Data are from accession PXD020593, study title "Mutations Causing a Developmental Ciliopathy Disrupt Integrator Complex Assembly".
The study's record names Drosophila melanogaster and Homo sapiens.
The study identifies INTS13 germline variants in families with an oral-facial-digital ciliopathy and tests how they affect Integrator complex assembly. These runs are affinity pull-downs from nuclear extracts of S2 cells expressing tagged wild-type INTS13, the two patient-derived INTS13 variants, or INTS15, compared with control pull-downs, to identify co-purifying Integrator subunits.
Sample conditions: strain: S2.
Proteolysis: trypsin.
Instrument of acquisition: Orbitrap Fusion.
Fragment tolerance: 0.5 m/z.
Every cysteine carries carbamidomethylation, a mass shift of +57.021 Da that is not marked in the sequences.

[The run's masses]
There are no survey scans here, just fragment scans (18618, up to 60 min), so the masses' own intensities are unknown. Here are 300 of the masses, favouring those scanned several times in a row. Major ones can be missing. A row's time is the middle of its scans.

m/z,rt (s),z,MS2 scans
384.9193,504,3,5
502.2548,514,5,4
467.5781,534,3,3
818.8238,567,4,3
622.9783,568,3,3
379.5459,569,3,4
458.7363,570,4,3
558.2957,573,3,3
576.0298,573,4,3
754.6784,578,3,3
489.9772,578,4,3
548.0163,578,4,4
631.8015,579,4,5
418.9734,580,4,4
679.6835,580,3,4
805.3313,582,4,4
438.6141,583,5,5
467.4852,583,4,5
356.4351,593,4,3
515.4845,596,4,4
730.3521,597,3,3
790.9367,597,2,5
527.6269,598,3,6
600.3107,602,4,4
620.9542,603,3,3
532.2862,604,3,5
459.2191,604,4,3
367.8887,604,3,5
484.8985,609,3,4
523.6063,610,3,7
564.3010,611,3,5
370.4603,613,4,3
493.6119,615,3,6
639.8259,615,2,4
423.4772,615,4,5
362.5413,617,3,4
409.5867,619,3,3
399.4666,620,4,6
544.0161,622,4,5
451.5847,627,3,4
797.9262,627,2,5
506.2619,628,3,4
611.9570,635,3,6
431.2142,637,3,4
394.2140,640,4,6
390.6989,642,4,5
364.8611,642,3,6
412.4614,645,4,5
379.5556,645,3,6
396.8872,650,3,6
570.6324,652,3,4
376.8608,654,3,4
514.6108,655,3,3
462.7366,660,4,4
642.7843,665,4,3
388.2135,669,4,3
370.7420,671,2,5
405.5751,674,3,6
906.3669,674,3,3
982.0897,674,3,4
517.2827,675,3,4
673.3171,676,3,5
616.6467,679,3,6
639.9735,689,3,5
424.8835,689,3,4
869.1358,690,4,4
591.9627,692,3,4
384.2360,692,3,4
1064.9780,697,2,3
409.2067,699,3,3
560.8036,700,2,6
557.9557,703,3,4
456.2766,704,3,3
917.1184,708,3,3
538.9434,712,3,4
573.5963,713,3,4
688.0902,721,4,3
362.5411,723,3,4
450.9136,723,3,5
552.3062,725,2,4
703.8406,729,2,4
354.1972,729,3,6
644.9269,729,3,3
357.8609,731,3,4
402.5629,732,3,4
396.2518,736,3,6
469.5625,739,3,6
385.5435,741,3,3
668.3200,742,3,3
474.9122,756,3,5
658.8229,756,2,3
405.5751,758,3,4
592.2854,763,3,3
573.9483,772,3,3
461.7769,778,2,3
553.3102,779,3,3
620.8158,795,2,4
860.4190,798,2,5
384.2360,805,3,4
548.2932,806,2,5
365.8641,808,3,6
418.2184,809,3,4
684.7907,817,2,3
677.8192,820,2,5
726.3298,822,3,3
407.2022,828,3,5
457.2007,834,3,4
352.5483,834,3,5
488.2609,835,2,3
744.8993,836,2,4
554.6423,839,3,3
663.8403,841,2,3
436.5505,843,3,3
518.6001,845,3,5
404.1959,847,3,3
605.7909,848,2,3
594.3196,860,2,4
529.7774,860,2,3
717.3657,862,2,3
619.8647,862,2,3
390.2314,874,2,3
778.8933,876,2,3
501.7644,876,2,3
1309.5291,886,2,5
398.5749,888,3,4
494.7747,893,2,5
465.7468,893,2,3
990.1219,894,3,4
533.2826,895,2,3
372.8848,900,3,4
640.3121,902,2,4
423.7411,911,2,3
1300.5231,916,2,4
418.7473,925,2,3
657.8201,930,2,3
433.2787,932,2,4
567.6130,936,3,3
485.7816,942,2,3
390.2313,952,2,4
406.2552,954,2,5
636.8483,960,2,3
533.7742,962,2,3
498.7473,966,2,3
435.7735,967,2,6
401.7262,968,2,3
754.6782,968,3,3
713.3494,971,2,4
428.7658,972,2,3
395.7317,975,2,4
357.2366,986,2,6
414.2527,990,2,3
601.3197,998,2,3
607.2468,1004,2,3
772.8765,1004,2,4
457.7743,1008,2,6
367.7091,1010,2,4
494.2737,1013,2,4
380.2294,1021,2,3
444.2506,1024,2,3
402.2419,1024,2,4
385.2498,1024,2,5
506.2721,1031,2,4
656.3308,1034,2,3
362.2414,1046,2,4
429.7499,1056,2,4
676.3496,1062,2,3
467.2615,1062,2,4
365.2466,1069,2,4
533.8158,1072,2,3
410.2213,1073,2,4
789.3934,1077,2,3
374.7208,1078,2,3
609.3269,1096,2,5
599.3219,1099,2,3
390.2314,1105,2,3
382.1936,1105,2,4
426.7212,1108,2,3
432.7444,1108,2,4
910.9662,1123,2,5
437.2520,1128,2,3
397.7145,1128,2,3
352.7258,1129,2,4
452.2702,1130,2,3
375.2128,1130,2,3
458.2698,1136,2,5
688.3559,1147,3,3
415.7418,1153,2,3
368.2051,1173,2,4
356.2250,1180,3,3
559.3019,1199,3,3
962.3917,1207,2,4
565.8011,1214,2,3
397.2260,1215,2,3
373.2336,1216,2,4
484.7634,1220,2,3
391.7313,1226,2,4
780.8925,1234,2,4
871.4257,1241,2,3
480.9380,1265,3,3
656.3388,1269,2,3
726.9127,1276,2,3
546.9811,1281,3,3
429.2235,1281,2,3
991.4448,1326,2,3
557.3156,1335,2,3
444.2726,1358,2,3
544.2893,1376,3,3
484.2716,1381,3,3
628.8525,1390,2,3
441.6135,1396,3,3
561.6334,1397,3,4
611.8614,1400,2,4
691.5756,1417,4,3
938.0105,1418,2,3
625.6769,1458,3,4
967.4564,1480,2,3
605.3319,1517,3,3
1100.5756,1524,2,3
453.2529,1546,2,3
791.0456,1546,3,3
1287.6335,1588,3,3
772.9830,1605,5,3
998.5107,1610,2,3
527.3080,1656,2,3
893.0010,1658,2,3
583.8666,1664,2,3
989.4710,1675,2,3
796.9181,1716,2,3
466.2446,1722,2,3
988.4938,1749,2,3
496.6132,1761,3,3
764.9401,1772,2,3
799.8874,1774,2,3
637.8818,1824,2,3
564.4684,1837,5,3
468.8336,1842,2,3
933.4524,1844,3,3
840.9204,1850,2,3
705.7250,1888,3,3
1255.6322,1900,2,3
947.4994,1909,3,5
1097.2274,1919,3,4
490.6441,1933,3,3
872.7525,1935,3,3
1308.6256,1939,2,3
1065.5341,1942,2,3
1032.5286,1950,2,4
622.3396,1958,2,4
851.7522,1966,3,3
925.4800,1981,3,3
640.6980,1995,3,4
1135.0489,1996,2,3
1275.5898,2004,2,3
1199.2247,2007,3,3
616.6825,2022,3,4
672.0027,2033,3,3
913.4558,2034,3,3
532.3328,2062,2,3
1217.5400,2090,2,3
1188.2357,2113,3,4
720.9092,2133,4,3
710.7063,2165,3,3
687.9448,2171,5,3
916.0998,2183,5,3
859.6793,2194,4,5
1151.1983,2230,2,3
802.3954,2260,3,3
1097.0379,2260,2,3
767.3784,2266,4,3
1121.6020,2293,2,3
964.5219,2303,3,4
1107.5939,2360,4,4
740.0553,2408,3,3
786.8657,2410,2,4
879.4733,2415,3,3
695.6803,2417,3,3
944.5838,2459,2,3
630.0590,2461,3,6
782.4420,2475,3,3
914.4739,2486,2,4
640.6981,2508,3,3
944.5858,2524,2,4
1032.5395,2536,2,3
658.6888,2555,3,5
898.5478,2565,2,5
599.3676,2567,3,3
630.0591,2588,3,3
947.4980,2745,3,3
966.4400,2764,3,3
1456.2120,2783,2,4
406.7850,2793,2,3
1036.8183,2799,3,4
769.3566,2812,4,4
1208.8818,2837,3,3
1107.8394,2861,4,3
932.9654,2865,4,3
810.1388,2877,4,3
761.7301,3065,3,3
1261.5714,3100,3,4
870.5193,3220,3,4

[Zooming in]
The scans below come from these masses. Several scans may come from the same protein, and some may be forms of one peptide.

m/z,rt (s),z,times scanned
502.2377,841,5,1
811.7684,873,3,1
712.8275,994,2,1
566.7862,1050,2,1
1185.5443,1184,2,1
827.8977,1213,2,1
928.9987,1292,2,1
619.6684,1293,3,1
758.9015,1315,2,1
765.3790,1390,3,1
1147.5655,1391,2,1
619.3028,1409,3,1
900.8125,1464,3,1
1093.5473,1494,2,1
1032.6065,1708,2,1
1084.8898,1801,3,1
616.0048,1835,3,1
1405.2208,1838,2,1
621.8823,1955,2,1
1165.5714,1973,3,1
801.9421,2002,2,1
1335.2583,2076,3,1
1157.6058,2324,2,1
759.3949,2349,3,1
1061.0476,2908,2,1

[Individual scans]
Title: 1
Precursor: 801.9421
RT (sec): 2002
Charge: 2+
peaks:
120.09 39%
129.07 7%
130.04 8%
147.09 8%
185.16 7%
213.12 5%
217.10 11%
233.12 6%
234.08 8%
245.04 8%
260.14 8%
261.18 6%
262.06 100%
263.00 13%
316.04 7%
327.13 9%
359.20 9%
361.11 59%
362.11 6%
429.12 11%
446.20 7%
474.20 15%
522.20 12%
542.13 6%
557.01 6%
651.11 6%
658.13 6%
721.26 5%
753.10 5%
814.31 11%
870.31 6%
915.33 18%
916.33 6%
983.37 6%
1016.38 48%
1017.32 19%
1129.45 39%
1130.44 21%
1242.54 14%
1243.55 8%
Leading candidate: FNVLLTTYEYVIK
Confidence in the match: firm
Annotation: [(129.07, "y1-H2O"), (130.04, "y1-NH3"), (147.09, "y1"), (234.08, "a2"), (245.04, "b2-NH3"), (260.14, "y2"), (262.06, "b2"), (359.20, "y3"), (361.11, "b3"), (362.11, "b3 13C"), (446.20, "a4"), (474.20, "b4"), (522.20, "y4"), (814.31, "y6"), (915.33, "y7"), (916.33, "y7 13C"), (1016.38, "y8"), (1017.32, "y8 13C"), (1129.45, "y9"), (1130.44, "y9 13C"), (1242.54, "y10"), (1243.55, "y10 13C")]

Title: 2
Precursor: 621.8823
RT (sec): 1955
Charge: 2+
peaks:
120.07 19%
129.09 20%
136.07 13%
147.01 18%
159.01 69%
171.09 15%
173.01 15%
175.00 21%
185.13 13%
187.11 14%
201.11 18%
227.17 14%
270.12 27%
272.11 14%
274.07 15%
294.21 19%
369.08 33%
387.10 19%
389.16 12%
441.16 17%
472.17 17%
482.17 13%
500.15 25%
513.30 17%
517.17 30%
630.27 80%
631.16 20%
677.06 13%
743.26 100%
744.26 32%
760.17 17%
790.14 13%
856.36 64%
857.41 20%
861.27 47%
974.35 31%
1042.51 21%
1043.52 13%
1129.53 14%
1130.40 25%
Leading candidate: LSWLLLQTLR
Confidence in the match: firm
Annotation: [(159.01, "imm. W"), (173.01, "a2"), (175.00, "y1"), (201.11, "b2"), (270.12, "y2-H2O"), (369.08, "b3-H2O"), (387.10, "b3"), (389.16, "y3"), (472.17, "a4"), (482.17, "b4-H2O"), (500.15, "b4"), (517.17, "y4"), (630.27, "y5"), (631.16, "y5 13C"), (743.26, "y6"), (744.26, "y6 13C"), (856.36, "y7"), (857.41, "y7 13C"), (1042.51, "y8"), (1043.52, "y8 13C"), (1129.53, "y9")]

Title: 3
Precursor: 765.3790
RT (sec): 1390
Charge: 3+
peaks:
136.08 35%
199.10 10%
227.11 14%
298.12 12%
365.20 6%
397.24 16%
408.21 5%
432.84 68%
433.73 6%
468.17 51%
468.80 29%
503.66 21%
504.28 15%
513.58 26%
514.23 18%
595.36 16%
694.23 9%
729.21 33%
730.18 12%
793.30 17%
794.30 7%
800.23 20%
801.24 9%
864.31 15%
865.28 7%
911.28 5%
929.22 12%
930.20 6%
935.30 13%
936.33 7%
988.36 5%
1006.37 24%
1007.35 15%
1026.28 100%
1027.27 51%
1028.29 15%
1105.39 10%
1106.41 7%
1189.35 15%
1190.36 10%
Leading candidate: TPPAAAAGGVAAAVYPEAPECARP
Confidence in the match: firm
Annotation: [(136.08, "imm. Y"), (199.10, "b2"), (365.20, "y6^2+"), (397.24, "b10^2+"), (432.84, "b11^2+"), (468.17, "b12^2+"), (503.66, "b13^2+"), (513.58, "y9^2+"), (595.36, "y10^2+"), (694.23, "b9"), (729.21, "y6"), (730.18, "y6 13C"), (793.30, "b10"), (794.30, "b10 13C"), (800.23, "y7"), (801.24, "y7 13C"), (864.31, "b11"), (865.28, "b11 13C"), (911.28, "y8-H2O"), (929.22, "y8"), (930.20, "y8 13C"), (935.30, "b12"), (936.33, "b12 13C"), (988.36, "b13-H2O"), (1006.37, "b13"), (1007.35, "b13 13C"), (1026.28, "y9"), (1027.27, "y9 13C"), (1105.39, "b14"), (1106.41, "b14 13C"), (1189.35, "y10"), (1190.36, "y10 13C")]

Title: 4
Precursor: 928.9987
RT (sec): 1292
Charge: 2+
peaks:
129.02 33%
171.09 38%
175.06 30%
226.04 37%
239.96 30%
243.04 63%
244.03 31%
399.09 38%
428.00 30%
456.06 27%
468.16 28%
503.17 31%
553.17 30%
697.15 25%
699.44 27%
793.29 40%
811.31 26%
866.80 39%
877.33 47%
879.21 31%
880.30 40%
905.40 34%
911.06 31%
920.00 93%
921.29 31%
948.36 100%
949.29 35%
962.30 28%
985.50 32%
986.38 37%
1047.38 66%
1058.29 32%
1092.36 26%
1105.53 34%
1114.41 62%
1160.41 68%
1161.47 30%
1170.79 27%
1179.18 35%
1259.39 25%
Leading candidate: NQGQGLVIVAMQDDKIK
Confidence in the match: firm
Annotation: [(129.02, "y1-H2O"), (226.04, "b2-NH3"), (243.04, "b2"), (428.00, "b4"), (468.16, "b5-NH3"), (503.17, "y4"), (697.15, "b7"), (793.29, "b8-NH3"), (877.33, "y7"), (920.00, "parent-H2O^2+"), (948.36, "y8"), (949.29, "y8 13C"), (962.30, "b10-H2O"), (1047.38, "y9"), (1160.41, "y10"), (1161.47, "y10 13C"), (1259.39, "y11")]

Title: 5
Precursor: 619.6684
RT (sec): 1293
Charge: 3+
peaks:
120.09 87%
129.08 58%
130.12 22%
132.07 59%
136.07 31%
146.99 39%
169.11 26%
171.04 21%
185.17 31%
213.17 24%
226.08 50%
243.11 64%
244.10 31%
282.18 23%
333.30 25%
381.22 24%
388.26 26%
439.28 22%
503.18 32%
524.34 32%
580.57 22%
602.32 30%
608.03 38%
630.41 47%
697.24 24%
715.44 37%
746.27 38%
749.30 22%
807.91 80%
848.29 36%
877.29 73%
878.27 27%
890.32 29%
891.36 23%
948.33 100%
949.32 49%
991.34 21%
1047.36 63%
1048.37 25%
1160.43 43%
Same neutral mass as scan 4, at another charge and at about the same time. Shared peaks include scan 4's b7, y4, y7, y8, y9 and y10.
Leading candidate: NQGQGLVIVAMQDDKIK
Confidence in the match: firm
Annotation: [(146.99, "y1"), (388.26, "y3"), (439.28, "y7^2+"), (503.18, "y4"), (524.34, "y9^2+"), (580.57, "y10^2+"), (630.41, "y11^2+"), (697.24, "b7"), (715.44, "y13^2+"), (746.27, "y6"), (807.91, "y15^2+"), (877.29, "y7"), (878.27, "y7 13C"), (948.33, "y8"), (949.32, "y8 13C"), (1047.36, "y9"), (1048.37, "y9 13C"), (1160.43, "y10")]

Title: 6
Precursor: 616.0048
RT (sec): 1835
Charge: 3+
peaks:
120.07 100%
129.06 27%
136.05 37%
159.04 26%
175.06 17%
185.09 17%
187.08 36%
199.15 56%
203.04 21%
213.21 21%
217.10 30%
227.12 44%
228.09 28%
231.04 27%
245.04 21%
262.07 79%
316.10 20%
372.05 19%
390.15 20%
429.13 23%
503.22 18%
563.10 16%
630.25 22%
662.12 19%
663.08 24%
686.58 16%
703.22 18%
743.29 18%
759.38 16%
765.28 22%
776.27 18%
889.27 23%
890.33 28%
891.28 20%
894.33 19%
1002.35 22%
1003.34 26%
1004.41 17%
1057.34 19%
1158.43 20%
Compared with scan 1, the neutral mass is about 243.12 Da heavier. Shifted by that mass: scan 1's y1 to 390.15 (y3 here), y2 to 503.22 (y4 here), y4 to 765.28 (y6 here), y6 to 1057.34 (y8 here), y7 to 1158.43 (y9 here).
Leading candidate: FNVLLTTYEYVIKDK
Confidence in the match: good
Annotation: [(120.07, "imm. F"), (129.06, "y1-H2O"), (136.05, "imm. Y"), (245.04, "b2-NH3 or y2-NH3"), (262.07, "y2 or b2"), (390.15, "y3"), (503.22, "y4"), (630.25, "y10^2+"), (743.29, "y12^2+"), (765.28, "y6"), (894.33, "y7"), (1057.34, "y8"), (1158.43, "y9")]

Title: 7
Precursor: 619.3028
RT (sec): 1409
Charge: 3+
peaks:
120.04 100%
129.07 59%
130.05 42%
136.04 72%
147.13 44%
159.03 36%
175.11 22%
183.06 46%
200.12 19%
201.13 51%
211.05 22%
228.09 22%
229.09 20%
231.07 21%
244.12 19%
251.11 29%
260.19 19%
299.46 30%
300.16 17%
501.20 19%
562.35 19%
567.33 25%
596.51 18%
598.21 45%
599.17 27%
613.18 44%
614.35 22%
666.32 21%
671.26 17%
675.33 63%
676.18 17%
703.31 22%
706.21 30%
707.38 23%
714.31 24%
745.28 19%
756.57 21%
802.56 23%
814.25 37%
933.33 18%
Leading candidate: EVDYTDSLTEKEWLK
Confidence in the match: firm
Annotation: [(129.07, "y1-H2O"), (136.04, "imm. Y"), (147.13, "y1"), (159.03, "imm. W"), (201.13, "a2"), (211.05, "b2-H2O"), (260.19, "y2"), (567.33, "y9^2+"), (666.32, "y11-H2O^2+"), (675.33, "y11^2+"), (703.31, "y5"), (706.21, "b12^2+"), (814.25, "y13^2+"), (933.33, "y7")]

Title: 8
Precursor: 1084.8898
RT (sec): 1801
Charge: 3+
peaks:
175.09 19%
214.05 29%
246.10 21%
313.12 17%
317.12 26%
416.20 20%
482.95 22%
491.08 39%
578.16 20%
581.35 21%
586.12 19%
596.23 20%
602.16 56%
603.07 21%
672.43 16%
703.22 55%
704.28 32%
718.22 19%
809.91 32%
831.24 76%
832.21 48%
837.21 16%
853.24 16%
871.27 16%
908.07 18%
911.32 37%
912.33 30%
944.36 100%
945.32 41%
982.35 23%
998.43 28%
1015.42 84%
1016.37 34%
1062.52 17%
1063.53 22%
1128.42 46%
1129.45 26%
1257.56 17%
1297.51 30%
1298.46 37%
Leading candidate: VNVCLNHPQVLCLSPTYELAIQTGEVAAR
Confidence in the match: firm
Annotation: [(175.09, "y1"), (214.05, "b2"), (246.10, "y2"), (313.12, "b3"), (317.12, "y3"), (416.20, "y4"), (581.35, "b10^2+"), (586.12, "b5"), (602.16, "y6"), (603.07, "y6 13C"), (703.22, "y7"), (704.28, "y7 13C"), (718.22, "b12^2+"), (809.91, "y15^2+"), (831.24, "y8"), (832.21, "y8 13C"), (837.21, "b7"), (853.24, "y16^2+"), (908.07, "b16-H2O^2+"), (944.36, "y9"), (945.32, "y9 13C"), (998.43, "b17^2+ or y10-NH3"), (1015.42, "y10"), (1016.37, "y10 13C"), (1062.52, "b9"), (1128.42, "y11"), (1129.45, "y11 13C"), (1257.56, "y12")]

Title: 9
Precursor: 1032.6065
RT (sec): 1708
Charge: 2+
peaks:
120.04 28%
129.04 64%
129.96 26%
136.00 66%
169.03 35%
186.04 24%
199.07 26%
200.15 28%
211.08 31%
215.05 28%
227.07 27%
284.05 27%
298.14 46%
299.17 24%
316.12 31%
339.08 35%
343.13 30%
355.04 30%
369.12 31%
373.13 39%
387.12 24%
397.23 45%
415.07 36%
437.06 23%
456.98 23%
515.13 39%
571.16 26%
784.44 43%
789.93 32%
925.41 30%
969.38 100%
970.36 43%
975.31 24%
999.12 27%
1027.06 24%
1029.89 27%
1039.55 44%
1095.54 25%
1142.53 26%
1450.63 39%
Leading candidate: ITTVAKPVGLDPITLLQER
Confidence in the match: good
Annotation: [(215.05, "b2"), (316.12, "b3"), (387.12, "a4"), (415.07, "b4"), (789.93, "y14^2+"), (925.41, "y17^2+"), (969.38, "y8"), (970.36, "y8 13C"), (1095.54, "b11"), (1450.63, "y13")]

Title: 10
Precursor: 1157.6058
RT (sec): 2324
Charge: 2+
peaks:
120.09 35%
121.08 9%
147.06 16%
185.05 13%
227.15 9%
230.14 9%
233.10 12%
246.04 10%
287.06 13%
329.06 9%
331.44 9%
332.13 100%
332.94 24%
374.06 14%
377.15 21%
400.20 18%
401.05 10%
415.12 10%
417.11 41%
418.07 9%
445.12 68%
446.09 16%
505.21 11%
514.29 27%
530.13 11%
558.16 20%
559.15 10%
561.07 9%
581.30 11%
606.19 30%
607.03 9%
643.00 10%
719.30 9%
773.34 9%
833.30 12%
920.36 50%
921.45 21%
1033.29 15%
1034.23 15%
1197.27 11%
Leading candidate: LAFLLSQTDEYISNLTQMVK
Confidence in the match: firm
Annotation: [(120.09, "imm. F"), (147.06, "y1"), (185.05, "b2"), (246.04, "y2"), (332.13, "b3"), (377.15, "y3"), (417.11, "a4"), (445.12, "b4"), (446.09, "b4 13C"), (505.21, "y4"), (558.16, "b5"), (606.19, "y5"), (607.03, "y5 13C"), (719.30, "y6"), (773.34, "b7"), (833.30, "y7"), (920.36, "y8"), (921.45, "y8 13C")]

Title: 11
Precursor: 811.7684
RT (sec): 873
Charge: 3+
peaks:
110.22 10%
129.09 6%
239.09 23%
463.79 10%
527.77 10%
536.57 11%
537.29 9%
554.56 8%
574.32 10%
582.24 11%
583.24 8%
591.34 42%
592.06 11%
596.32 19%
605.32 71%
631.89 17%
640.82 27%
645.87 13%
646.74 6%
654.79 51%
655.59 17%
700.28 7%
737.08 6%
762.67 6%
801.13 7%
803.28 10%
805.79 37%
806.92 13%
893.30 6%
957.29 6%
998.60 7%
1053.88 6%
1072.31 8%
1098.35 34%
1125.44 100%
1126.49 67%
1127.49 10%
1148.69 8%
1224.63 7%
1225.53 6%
Leading candidate: HTAQVAAHQQHVPASGIGLNLQR
Confidence in the match: good
Annotation: [(110.22, "imm. H"), (239.09, "b2"), (527.77, "b10-H2O^2+"), (536.57, "b10^2+"), (537.29, "b5"), (554.56, "y11-H2O^2+"), (591.34, "b6-NH3"), (596.32, "b11-H2O^2+"), (605.32, "b11^2+"), (645.87, "b12-H2O^2+"), (654.79, "b12^2+"), (700.28, "y6"), (805.79, "parent-H2O^3+"), (957.29, "y9"), (998.60, "y19^2+"), (1072.31, "b10"), (1098.35, "y21^2+"), (1125.44, "y11"), (1126.49, "y11 13C"), (1148.69, "y22^2+"), (1224.63, "y12"), (1225.53, "y12 13C")]

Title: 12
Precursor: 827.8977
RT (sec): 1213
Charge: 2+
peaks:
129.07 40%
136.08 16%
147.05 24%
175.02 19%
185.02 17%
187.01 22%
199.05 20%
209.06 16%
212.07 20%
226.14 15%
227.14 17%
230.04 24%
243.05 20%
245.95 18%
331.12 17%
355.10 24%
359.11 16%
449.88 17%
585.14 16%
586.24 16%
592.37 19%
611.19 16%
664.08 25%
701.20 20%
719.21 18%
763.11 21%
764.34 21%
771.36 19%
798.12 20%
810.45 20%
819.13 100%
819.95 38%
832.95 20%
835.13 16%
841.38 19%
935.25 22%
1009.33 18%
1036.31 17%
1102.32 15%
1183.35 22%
Leading candidate: QTEIFTHFMTNSAK
Confidence in the match: firm
Annotation: [(129.07, "y1-H2O"), (147.05, "y1"), (212.07, "b2-H2O"), (230.04, "b2"), (331.12, "a3"), (359.11, "b3"), (592.37, "y10^2+"), (719.21, "b12^2+"), (798.12, "y7"), (819.13, "parent-H2O^2+"), (935.25, "y8"), (1036.31, "y9"), (1183.35, "y10")]

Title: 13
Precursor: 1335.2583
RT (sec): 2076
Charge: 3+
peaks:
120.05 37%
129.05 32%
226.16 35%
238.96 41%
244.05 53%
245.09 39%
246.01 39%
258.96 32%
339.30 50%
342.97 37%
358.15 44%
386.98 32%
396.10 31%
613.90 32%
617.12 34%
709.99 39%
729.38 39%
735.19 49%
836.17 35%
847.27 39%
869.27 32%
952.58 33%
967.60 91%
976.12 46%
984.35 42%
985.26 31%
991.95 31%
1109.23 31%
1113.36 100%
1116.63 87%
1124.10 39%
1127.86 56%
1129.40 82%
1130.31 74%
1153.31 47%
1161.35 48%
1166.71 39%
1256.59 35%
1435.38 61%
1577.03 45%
Leading candidate: QQFLQTILHQDDNEEEEENEVPDDEMINMMIAR
Confidence in the match: tentative
Annotation: [(120.05, "imm. F"), (238.96, "b2-H2O"), (735.19, "y6"), (1435.38, "y12")]

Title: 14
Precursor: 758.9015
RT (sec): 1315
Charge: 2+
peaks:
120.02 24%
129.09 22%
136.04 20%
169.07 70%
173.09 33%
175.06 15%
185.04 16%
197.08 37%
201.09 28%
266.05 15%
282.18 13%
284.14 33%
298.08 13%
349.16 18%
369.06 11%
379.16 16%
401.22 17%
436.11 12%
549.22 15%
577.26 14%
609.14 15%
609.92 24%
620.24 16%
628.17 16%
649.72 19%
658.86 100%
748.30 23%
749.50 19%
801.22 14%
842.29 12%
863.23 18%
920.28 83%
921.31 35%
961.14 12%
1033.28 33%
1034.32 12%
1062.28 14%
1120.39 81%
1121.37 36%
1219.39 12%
Leading candidate: unknown

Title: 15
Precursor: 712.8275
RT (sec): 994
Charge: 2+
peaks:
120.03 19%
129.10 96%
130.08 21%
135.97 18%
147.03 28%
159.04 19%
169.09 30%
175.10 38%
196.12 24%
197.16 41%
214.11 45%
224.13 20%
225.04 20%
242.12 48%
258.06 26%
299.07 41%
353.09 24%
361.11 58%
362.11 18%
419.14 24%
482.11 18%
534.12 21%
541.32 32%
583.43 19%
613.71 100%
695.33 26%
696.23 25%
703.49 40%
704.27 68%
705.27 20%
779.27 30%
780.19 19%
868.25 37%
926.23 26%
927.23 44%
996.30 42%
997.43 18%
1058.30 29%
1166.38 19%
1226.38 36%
Leading candidate: QIQEFNMDNSAK
Confidence in the match: firm
Annotation: [(120.03, "imm. F"), (129.10, "y1-H2O"), (147.03, "y1"), (214.11, "a2"), (224.13, "b2-H2O"), (225.04, "b2-NH3"), (242.12, "b2"), (353.09, "b3-NH3"), (419.14, "y4"), (482.11, "b4-NH3"), (534.12, "y5"), (583.43, "y10-H2O^2+"), (703.49, "parent-H2O^2+"), (779.27, "y7"), (780.19, "y7 13C"), (926.23, "y8"), (1166.38, "y10-NH3")]

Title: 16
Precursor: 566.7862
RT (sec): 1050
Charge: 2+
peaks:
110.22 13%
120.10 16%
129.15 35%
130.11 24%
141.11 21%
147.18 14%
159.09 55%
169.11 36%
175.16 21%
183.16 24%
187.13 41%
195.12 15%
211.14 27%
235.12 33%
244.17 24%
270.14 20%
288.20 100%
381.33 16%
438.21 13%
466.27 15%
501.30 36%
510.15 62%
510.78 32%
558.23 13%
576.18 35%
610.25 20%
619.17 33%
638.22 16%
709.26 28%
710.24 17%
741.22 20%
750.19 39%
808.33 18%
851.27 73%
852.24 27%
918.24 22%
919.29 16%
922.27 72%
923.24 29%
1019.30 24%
Leading candidate: LPATMSEDLR
Confidence in the match: firm
Annotation: [(175.16, "y1"), (183.16, "a2"), (211.14, "b2"), (270.14, "y2-H2O"), (288.20, "y2"), (510.15, "y9^2+"), (619.17, "y5"), (750.19, "y6"), (851.27, "y7"), (852.24, "y7 13C"), (922.27, "y8"), (923.24, "y8 13C"), (1019.30, "y9")]

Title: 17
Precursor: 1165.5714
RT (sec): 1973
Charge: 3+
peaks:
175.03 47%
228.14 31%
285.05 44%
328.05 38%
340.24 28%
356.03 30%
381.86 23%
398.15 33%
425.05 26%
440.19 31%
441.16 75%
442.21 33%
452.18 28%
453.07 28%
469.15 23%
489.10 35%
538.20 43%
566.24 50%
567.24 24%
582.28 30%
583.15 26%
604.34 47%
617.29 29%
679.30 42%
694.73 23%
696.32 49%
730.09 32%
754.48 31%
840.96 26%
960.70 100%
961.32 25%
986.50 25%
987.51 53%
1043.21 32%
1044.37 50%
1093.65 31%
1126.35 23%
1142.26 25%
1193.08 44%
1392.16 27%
Leading candidate: AGGLGLNLQTADTVVIFDSDWNPHQDLQAQDR
Confidence in the match: good
Annotation: [(175.03, "y1"), (356.03, "b5"), (452.18, "b6-NH3"), (469.15, "b6"), (489.10, "y4"), (566.24, "b7-NH3"), (567.24, "b7-NH3 13C"), (604.34, "y10^2+"), (617.29, "y5"), (679.30, "b8-NH3"), (696.32, "b8"), (730.09, "y6"), (754.48, "y12^2+"), (986.50, "y16^2+"), (1043.21, "y17^2+"), (1142.26, "y19^2+")]

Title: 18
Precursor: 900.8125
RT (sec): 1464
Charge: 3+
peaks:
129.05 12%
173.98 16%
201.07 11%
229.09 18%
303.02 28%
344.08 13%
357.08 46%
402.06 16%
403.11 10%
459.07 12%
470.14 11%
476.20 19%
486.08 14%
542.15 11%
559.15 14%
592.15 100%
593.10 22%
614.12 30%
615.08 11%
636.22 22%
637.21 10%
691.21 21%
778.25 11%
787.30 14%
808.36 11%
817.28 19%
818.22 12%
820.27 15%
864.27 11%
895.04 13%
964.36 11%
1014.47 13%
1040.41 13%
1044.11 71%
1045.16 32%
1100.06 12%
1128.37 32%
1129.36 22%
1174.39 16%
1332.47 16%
Leading candidate: NYAHQPGAAGLIAGDHLALGLSAVNAAK
Confidence in the match: good
Annotation: [(129.05, "y1-H2O"), (201.07, "y2-NH3"), (486.08, "b4"), (614.12, "b5"), (615.08, "b5 13C"), (778.25, "b16-H2O^2+"), (787.30, "b16^2+"), (808.36, "y26^3+"), (895.04, "parent-H2O^3+"), (964.36, "b20^2+"), (1014.47, "y11"), (1044.11, "y23^2+"), (1100.06, "b23^2+")]

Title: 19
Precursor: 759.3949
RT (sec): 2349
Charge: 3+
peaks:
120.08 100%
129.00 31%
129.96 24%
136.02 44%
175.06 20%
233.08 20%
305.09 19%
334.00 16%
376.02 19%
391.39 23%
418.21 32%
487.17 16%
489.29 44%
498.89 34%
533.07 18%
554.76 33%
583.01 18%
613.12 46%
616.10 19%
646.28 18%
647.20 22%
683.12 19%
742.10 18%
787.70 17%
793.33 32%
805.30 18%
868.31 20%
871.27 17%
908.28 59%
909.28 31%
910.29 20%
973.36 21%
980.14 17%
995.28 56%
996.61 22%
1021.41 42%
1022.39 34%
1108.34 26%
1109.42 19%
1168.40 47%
Leading candidate: VPNWANQGQIFLDFIDISAK
Confidence in the match: good
Annotation: [(120.08, "imm. F"), (129.00, "y1-H2O"), (305.09, "y3"), (418.21, "y4"), (533.07, "y5"), (554.76, "b10^2+"), (646.28, "y6"), (742.10, "b13^2+"), (793.33, "y7"), (908.28, "y8"), (909.28, "y8 13C"), (995.28, "b9"), (1021.41, "y9"), (1022.39, "y9 13C"), (1108.34, "b10"), (1109.42, "b10 13C"), (1168.40, "y10")]

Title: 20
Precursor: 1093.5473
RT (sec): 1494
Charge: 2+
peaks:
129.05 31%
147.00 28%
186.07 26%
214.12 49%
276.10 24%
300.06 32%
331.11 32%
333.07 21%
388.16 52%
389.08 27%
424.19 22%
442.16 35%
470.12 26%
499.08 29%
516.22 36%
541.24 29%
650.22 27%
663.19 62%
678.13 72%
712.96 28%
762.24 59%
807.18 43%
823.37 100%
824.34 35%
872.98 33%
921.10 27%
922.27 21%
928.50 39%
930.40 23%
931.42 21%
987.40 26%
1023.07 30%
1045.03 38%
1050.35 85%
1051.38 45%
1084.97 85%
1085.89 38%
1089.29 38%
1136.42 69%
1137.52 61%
Leading candidate: AAALDVHENEPYNVFQGALK
Confidence in the match: firm
Annotation: [(129.05, "y1-H2O"), (147.00, "y1"), (186.07, "a3"), (214.12, "b3"), (331.11, "y3"), (388.16, "y4"), (424.19, "b5-H2O"), (442.16, "b5"), (499.08, "y5-NH3"), (516.22, "y5"), (541.24, "b6"), (650.22, "a7"), (663.19, "y6"), (678.13, "b7"), (712.96, "b13^2+"), (762.24, "y7"), (807.18, "b8"), (823.37, "y14^2+"), (872.98, "y15^2+"), (921.10, "b9"), (928.50, "b17^2+"), (930.40, "y16^2+"), (987.40, "y17^2+"), (1050.35, "b10"), (1051.38, "b10 13C"), (1136.42, "y10"), (1137.52, "y10 13C")]

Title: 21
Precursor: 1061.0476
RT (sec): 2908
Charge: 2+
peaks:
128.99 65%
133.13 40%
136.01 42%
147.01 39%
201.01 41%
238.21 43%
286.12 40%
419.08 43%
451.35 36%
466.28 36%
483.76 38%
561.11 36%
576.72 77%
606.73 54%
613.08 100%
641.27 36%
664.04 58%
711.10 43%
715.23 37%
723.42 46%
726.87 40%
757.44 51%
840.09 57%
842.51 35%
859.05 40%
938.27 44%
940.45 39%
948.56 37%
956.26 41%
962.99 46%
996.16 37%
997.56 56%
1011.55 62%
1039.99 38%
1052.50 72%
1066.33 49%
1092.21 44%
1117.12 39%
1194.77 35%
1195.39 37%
Leading candidate: unknown

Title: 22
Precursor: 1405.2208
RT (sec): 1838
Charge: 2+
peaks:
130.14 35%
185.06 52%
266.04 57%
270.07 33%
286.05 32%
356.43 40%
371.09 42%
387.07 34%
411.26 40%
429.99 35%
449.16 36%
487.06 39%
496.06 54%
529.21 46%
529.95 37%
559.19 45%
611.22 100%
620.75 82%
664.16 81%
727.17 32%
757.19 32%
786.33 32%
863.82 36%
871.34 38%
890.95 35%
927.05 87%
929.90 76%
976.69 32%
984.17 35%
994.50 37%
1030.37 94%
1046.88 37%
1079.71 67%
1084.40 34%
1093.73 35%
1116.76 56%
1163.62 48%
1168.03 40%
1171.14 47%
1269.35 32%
Leading candidate: IQETALPTLLADPPQNMIAQSQSGTGK
Confidence in the match: tentative
Annotation: [(371.09, "b3"), (449.16, "y5"), (664.16, "y7")]

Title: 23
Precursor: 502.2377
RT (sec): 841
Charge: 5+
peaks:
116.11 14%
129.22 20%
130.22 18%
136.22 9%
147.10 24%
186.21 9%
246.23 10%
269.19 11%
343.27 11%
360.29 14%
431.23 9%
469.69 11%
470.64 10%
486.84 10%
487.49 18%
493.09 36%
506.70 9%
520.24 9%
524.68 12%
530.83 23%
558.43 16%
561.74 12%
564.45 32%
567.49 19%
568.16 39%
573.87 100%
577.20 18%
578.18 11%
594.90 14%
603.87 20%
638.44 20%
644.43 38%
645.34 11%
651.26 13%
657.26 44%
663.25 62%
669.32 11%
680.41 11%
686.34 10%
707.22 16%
Leading candidate: HFSKYGLGDSDEEDELPTDPKK
Confidence in the match: good
Annotation: [(136.22, "imm. Y"), (147.10, "y1"), (343.27, "y6^2+"), (651.26, "y11^2+"), (663.25, "b5")]

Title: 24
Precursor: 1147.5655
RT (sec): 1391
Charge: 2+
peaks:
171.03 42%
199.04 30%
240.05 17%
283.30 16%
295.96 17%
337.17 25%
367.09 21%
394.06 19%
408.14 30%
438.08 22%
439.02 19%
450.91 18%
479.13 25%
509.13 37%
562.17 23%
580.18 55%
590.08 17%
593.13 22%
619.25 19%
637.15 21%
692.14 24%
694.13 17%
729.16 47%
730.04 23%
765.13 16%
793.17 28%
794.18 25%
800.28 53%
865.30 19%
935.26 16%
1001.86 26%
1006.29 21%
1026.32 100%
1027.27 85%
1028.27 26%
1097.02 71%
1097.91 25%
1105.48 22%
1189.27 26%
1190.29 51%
Same neutral mass as scan 3, in a different charge state and at about the same time. Shared peaks include scan 3's b10, b12, b13, b14, y6, y7, y9 and y10.
Leading candidate: TPPAAAAGGVAAAVYPEAPECARP
Confidence in the match: firm
Annotation: [(171.03, "a2"), (199.04, "b2"), (295.96, "b3"), (367.09, "b4"), (438.08, "b5"), (509.13, "b6"), (562.17, "b7-H2O"), (580.18, "b7"), (619.25, "b8-H2O"), (637.15, "b8"), (694.13, "b9"), (729.16, "y6"), (730.04, "y6 13C"), (793.17, "b10"), (800.28, "y7"), (935.26, "b12"), (1006.29, "b13"), (1026.32, "y9"), (1097.02, "y23^2+"), (1105.48, "b14"), (1189.27, "y10")]

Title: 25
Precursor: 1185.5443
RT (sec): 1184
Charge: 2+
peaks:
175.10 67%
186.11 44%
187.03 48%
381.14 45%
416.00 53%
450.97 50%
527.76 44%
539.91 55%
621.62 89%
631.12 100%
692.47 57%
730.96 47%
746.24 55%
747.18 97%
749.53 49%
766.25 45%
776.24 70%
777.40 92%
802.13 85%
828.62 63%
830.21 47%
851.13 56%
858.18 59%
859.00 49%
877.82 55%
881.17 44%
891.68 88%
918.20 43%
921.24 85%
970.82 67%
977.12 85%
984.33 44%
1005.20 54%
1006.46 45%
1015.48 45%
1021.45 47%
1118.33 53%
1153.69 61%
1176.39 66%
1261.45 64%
Leading candidate: not identified

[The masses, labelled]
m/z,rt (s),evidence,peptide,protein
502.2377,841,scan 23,HFSKYGLGDSDEEDELPTDPKK,Nup98-96
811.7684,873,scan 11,HTAQVAAHQQHVPASGIGLNLQR,sqz
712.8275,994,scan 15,QIQEFNMDNSAK,Iswi
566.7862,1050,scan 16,LPATMSEDLR,brm
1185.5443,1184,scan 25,not assigned,-
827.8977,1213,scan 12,QTEIFTHFMTNSAK,Iswi
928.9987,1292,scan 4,NQGQGLVIVAMQDDKIK,eIF3k
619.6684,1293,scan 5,NQGQGLVIVAMQDDKIK,eIF3k
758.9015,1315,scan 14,not assigned,-
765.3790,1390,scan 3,TPPAAAAGGVAAAVYPEAPECARP,a variant or close relative of CtBP
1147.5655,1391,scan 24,TPPAAAAGGVAAAVYPEAPECARP,a variant or close relative of CtBP
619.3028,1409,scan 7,EVDYTDSLTEKEWLK,brm
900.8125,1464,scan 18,NYAHQPGAAGLIAGDHLALGLSAVNAAK,sqz
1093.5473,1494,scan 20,AAALDVHENEPYNVFQGALK,CtBP
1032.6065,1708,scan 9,ITTVAKPVGLDPITLLQER,brm
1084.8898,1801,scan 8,VNVCLNHPQVLCLSPTYELAIQTGEVAAR,Dbp80
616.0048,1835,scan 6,FNVLLTTYEYVIKDK,brm
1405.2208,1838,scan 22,IQETALPTLLADPPQNMIAQSQSGTGK (uncertain),"Dbp80, if the peptide is right"
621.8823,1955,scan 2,LSWLLLQTLR,Nup98-96
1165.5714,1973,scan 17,AGGLGLNLQTADTVVIFDSDWNPHQDLQAQDR,brm
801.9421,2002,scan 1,FNVLLTTYEYVIK,brm
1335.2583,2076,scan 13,QQFLQTILHQDDNEEEEENEVPDDEMINMMIAR (uncertain),"brm, if the peptide is right"
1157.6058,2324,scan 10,LAFLLSQTDEYISNLTQMVK,brm
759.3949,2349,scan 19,VPNWANQGQIFLDFIDISAK,Nup98-96
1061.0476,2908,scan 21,not assigned,-

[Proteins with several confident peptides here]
- Scans 1, 6, 7, 9, 10, 16 and 17: 7 peptides of ATP-dependent helicase brm (brm, P25439). These scans cover residues 393-411, 429-438, 591-610, 872-886, 1176-1207 and 1362-1376 of its 1638 residues. Scan 13 may belong here too.
- Scans 2, 19 and 23: 3 peptides of Nuclear pore complex protein Nup98-Nup96 (Nup98-96, Q9VCH5). These scans cover residues 1027-1048, 1663-1672 and 1823-1842 of its 1960 residues.
- Scans 3, 20 and 24: 2 peptides of C-terminal-binding protein (CtBP, O46036) or of its close relatives.
- Scans 11 and 18: 2 peptides of Zinc finger protein squeeze (sqz, Q9VDZ3). These scans cover residues 308-330 and 504-531 of its 535 residues.
- Scans 12 and 15: 2 peptides of Chromatin-remodeling complex ATPase chain Iswi (Iswi, Q24368). These scans cover residues 53-66 and 489-500 of its 1027 residues.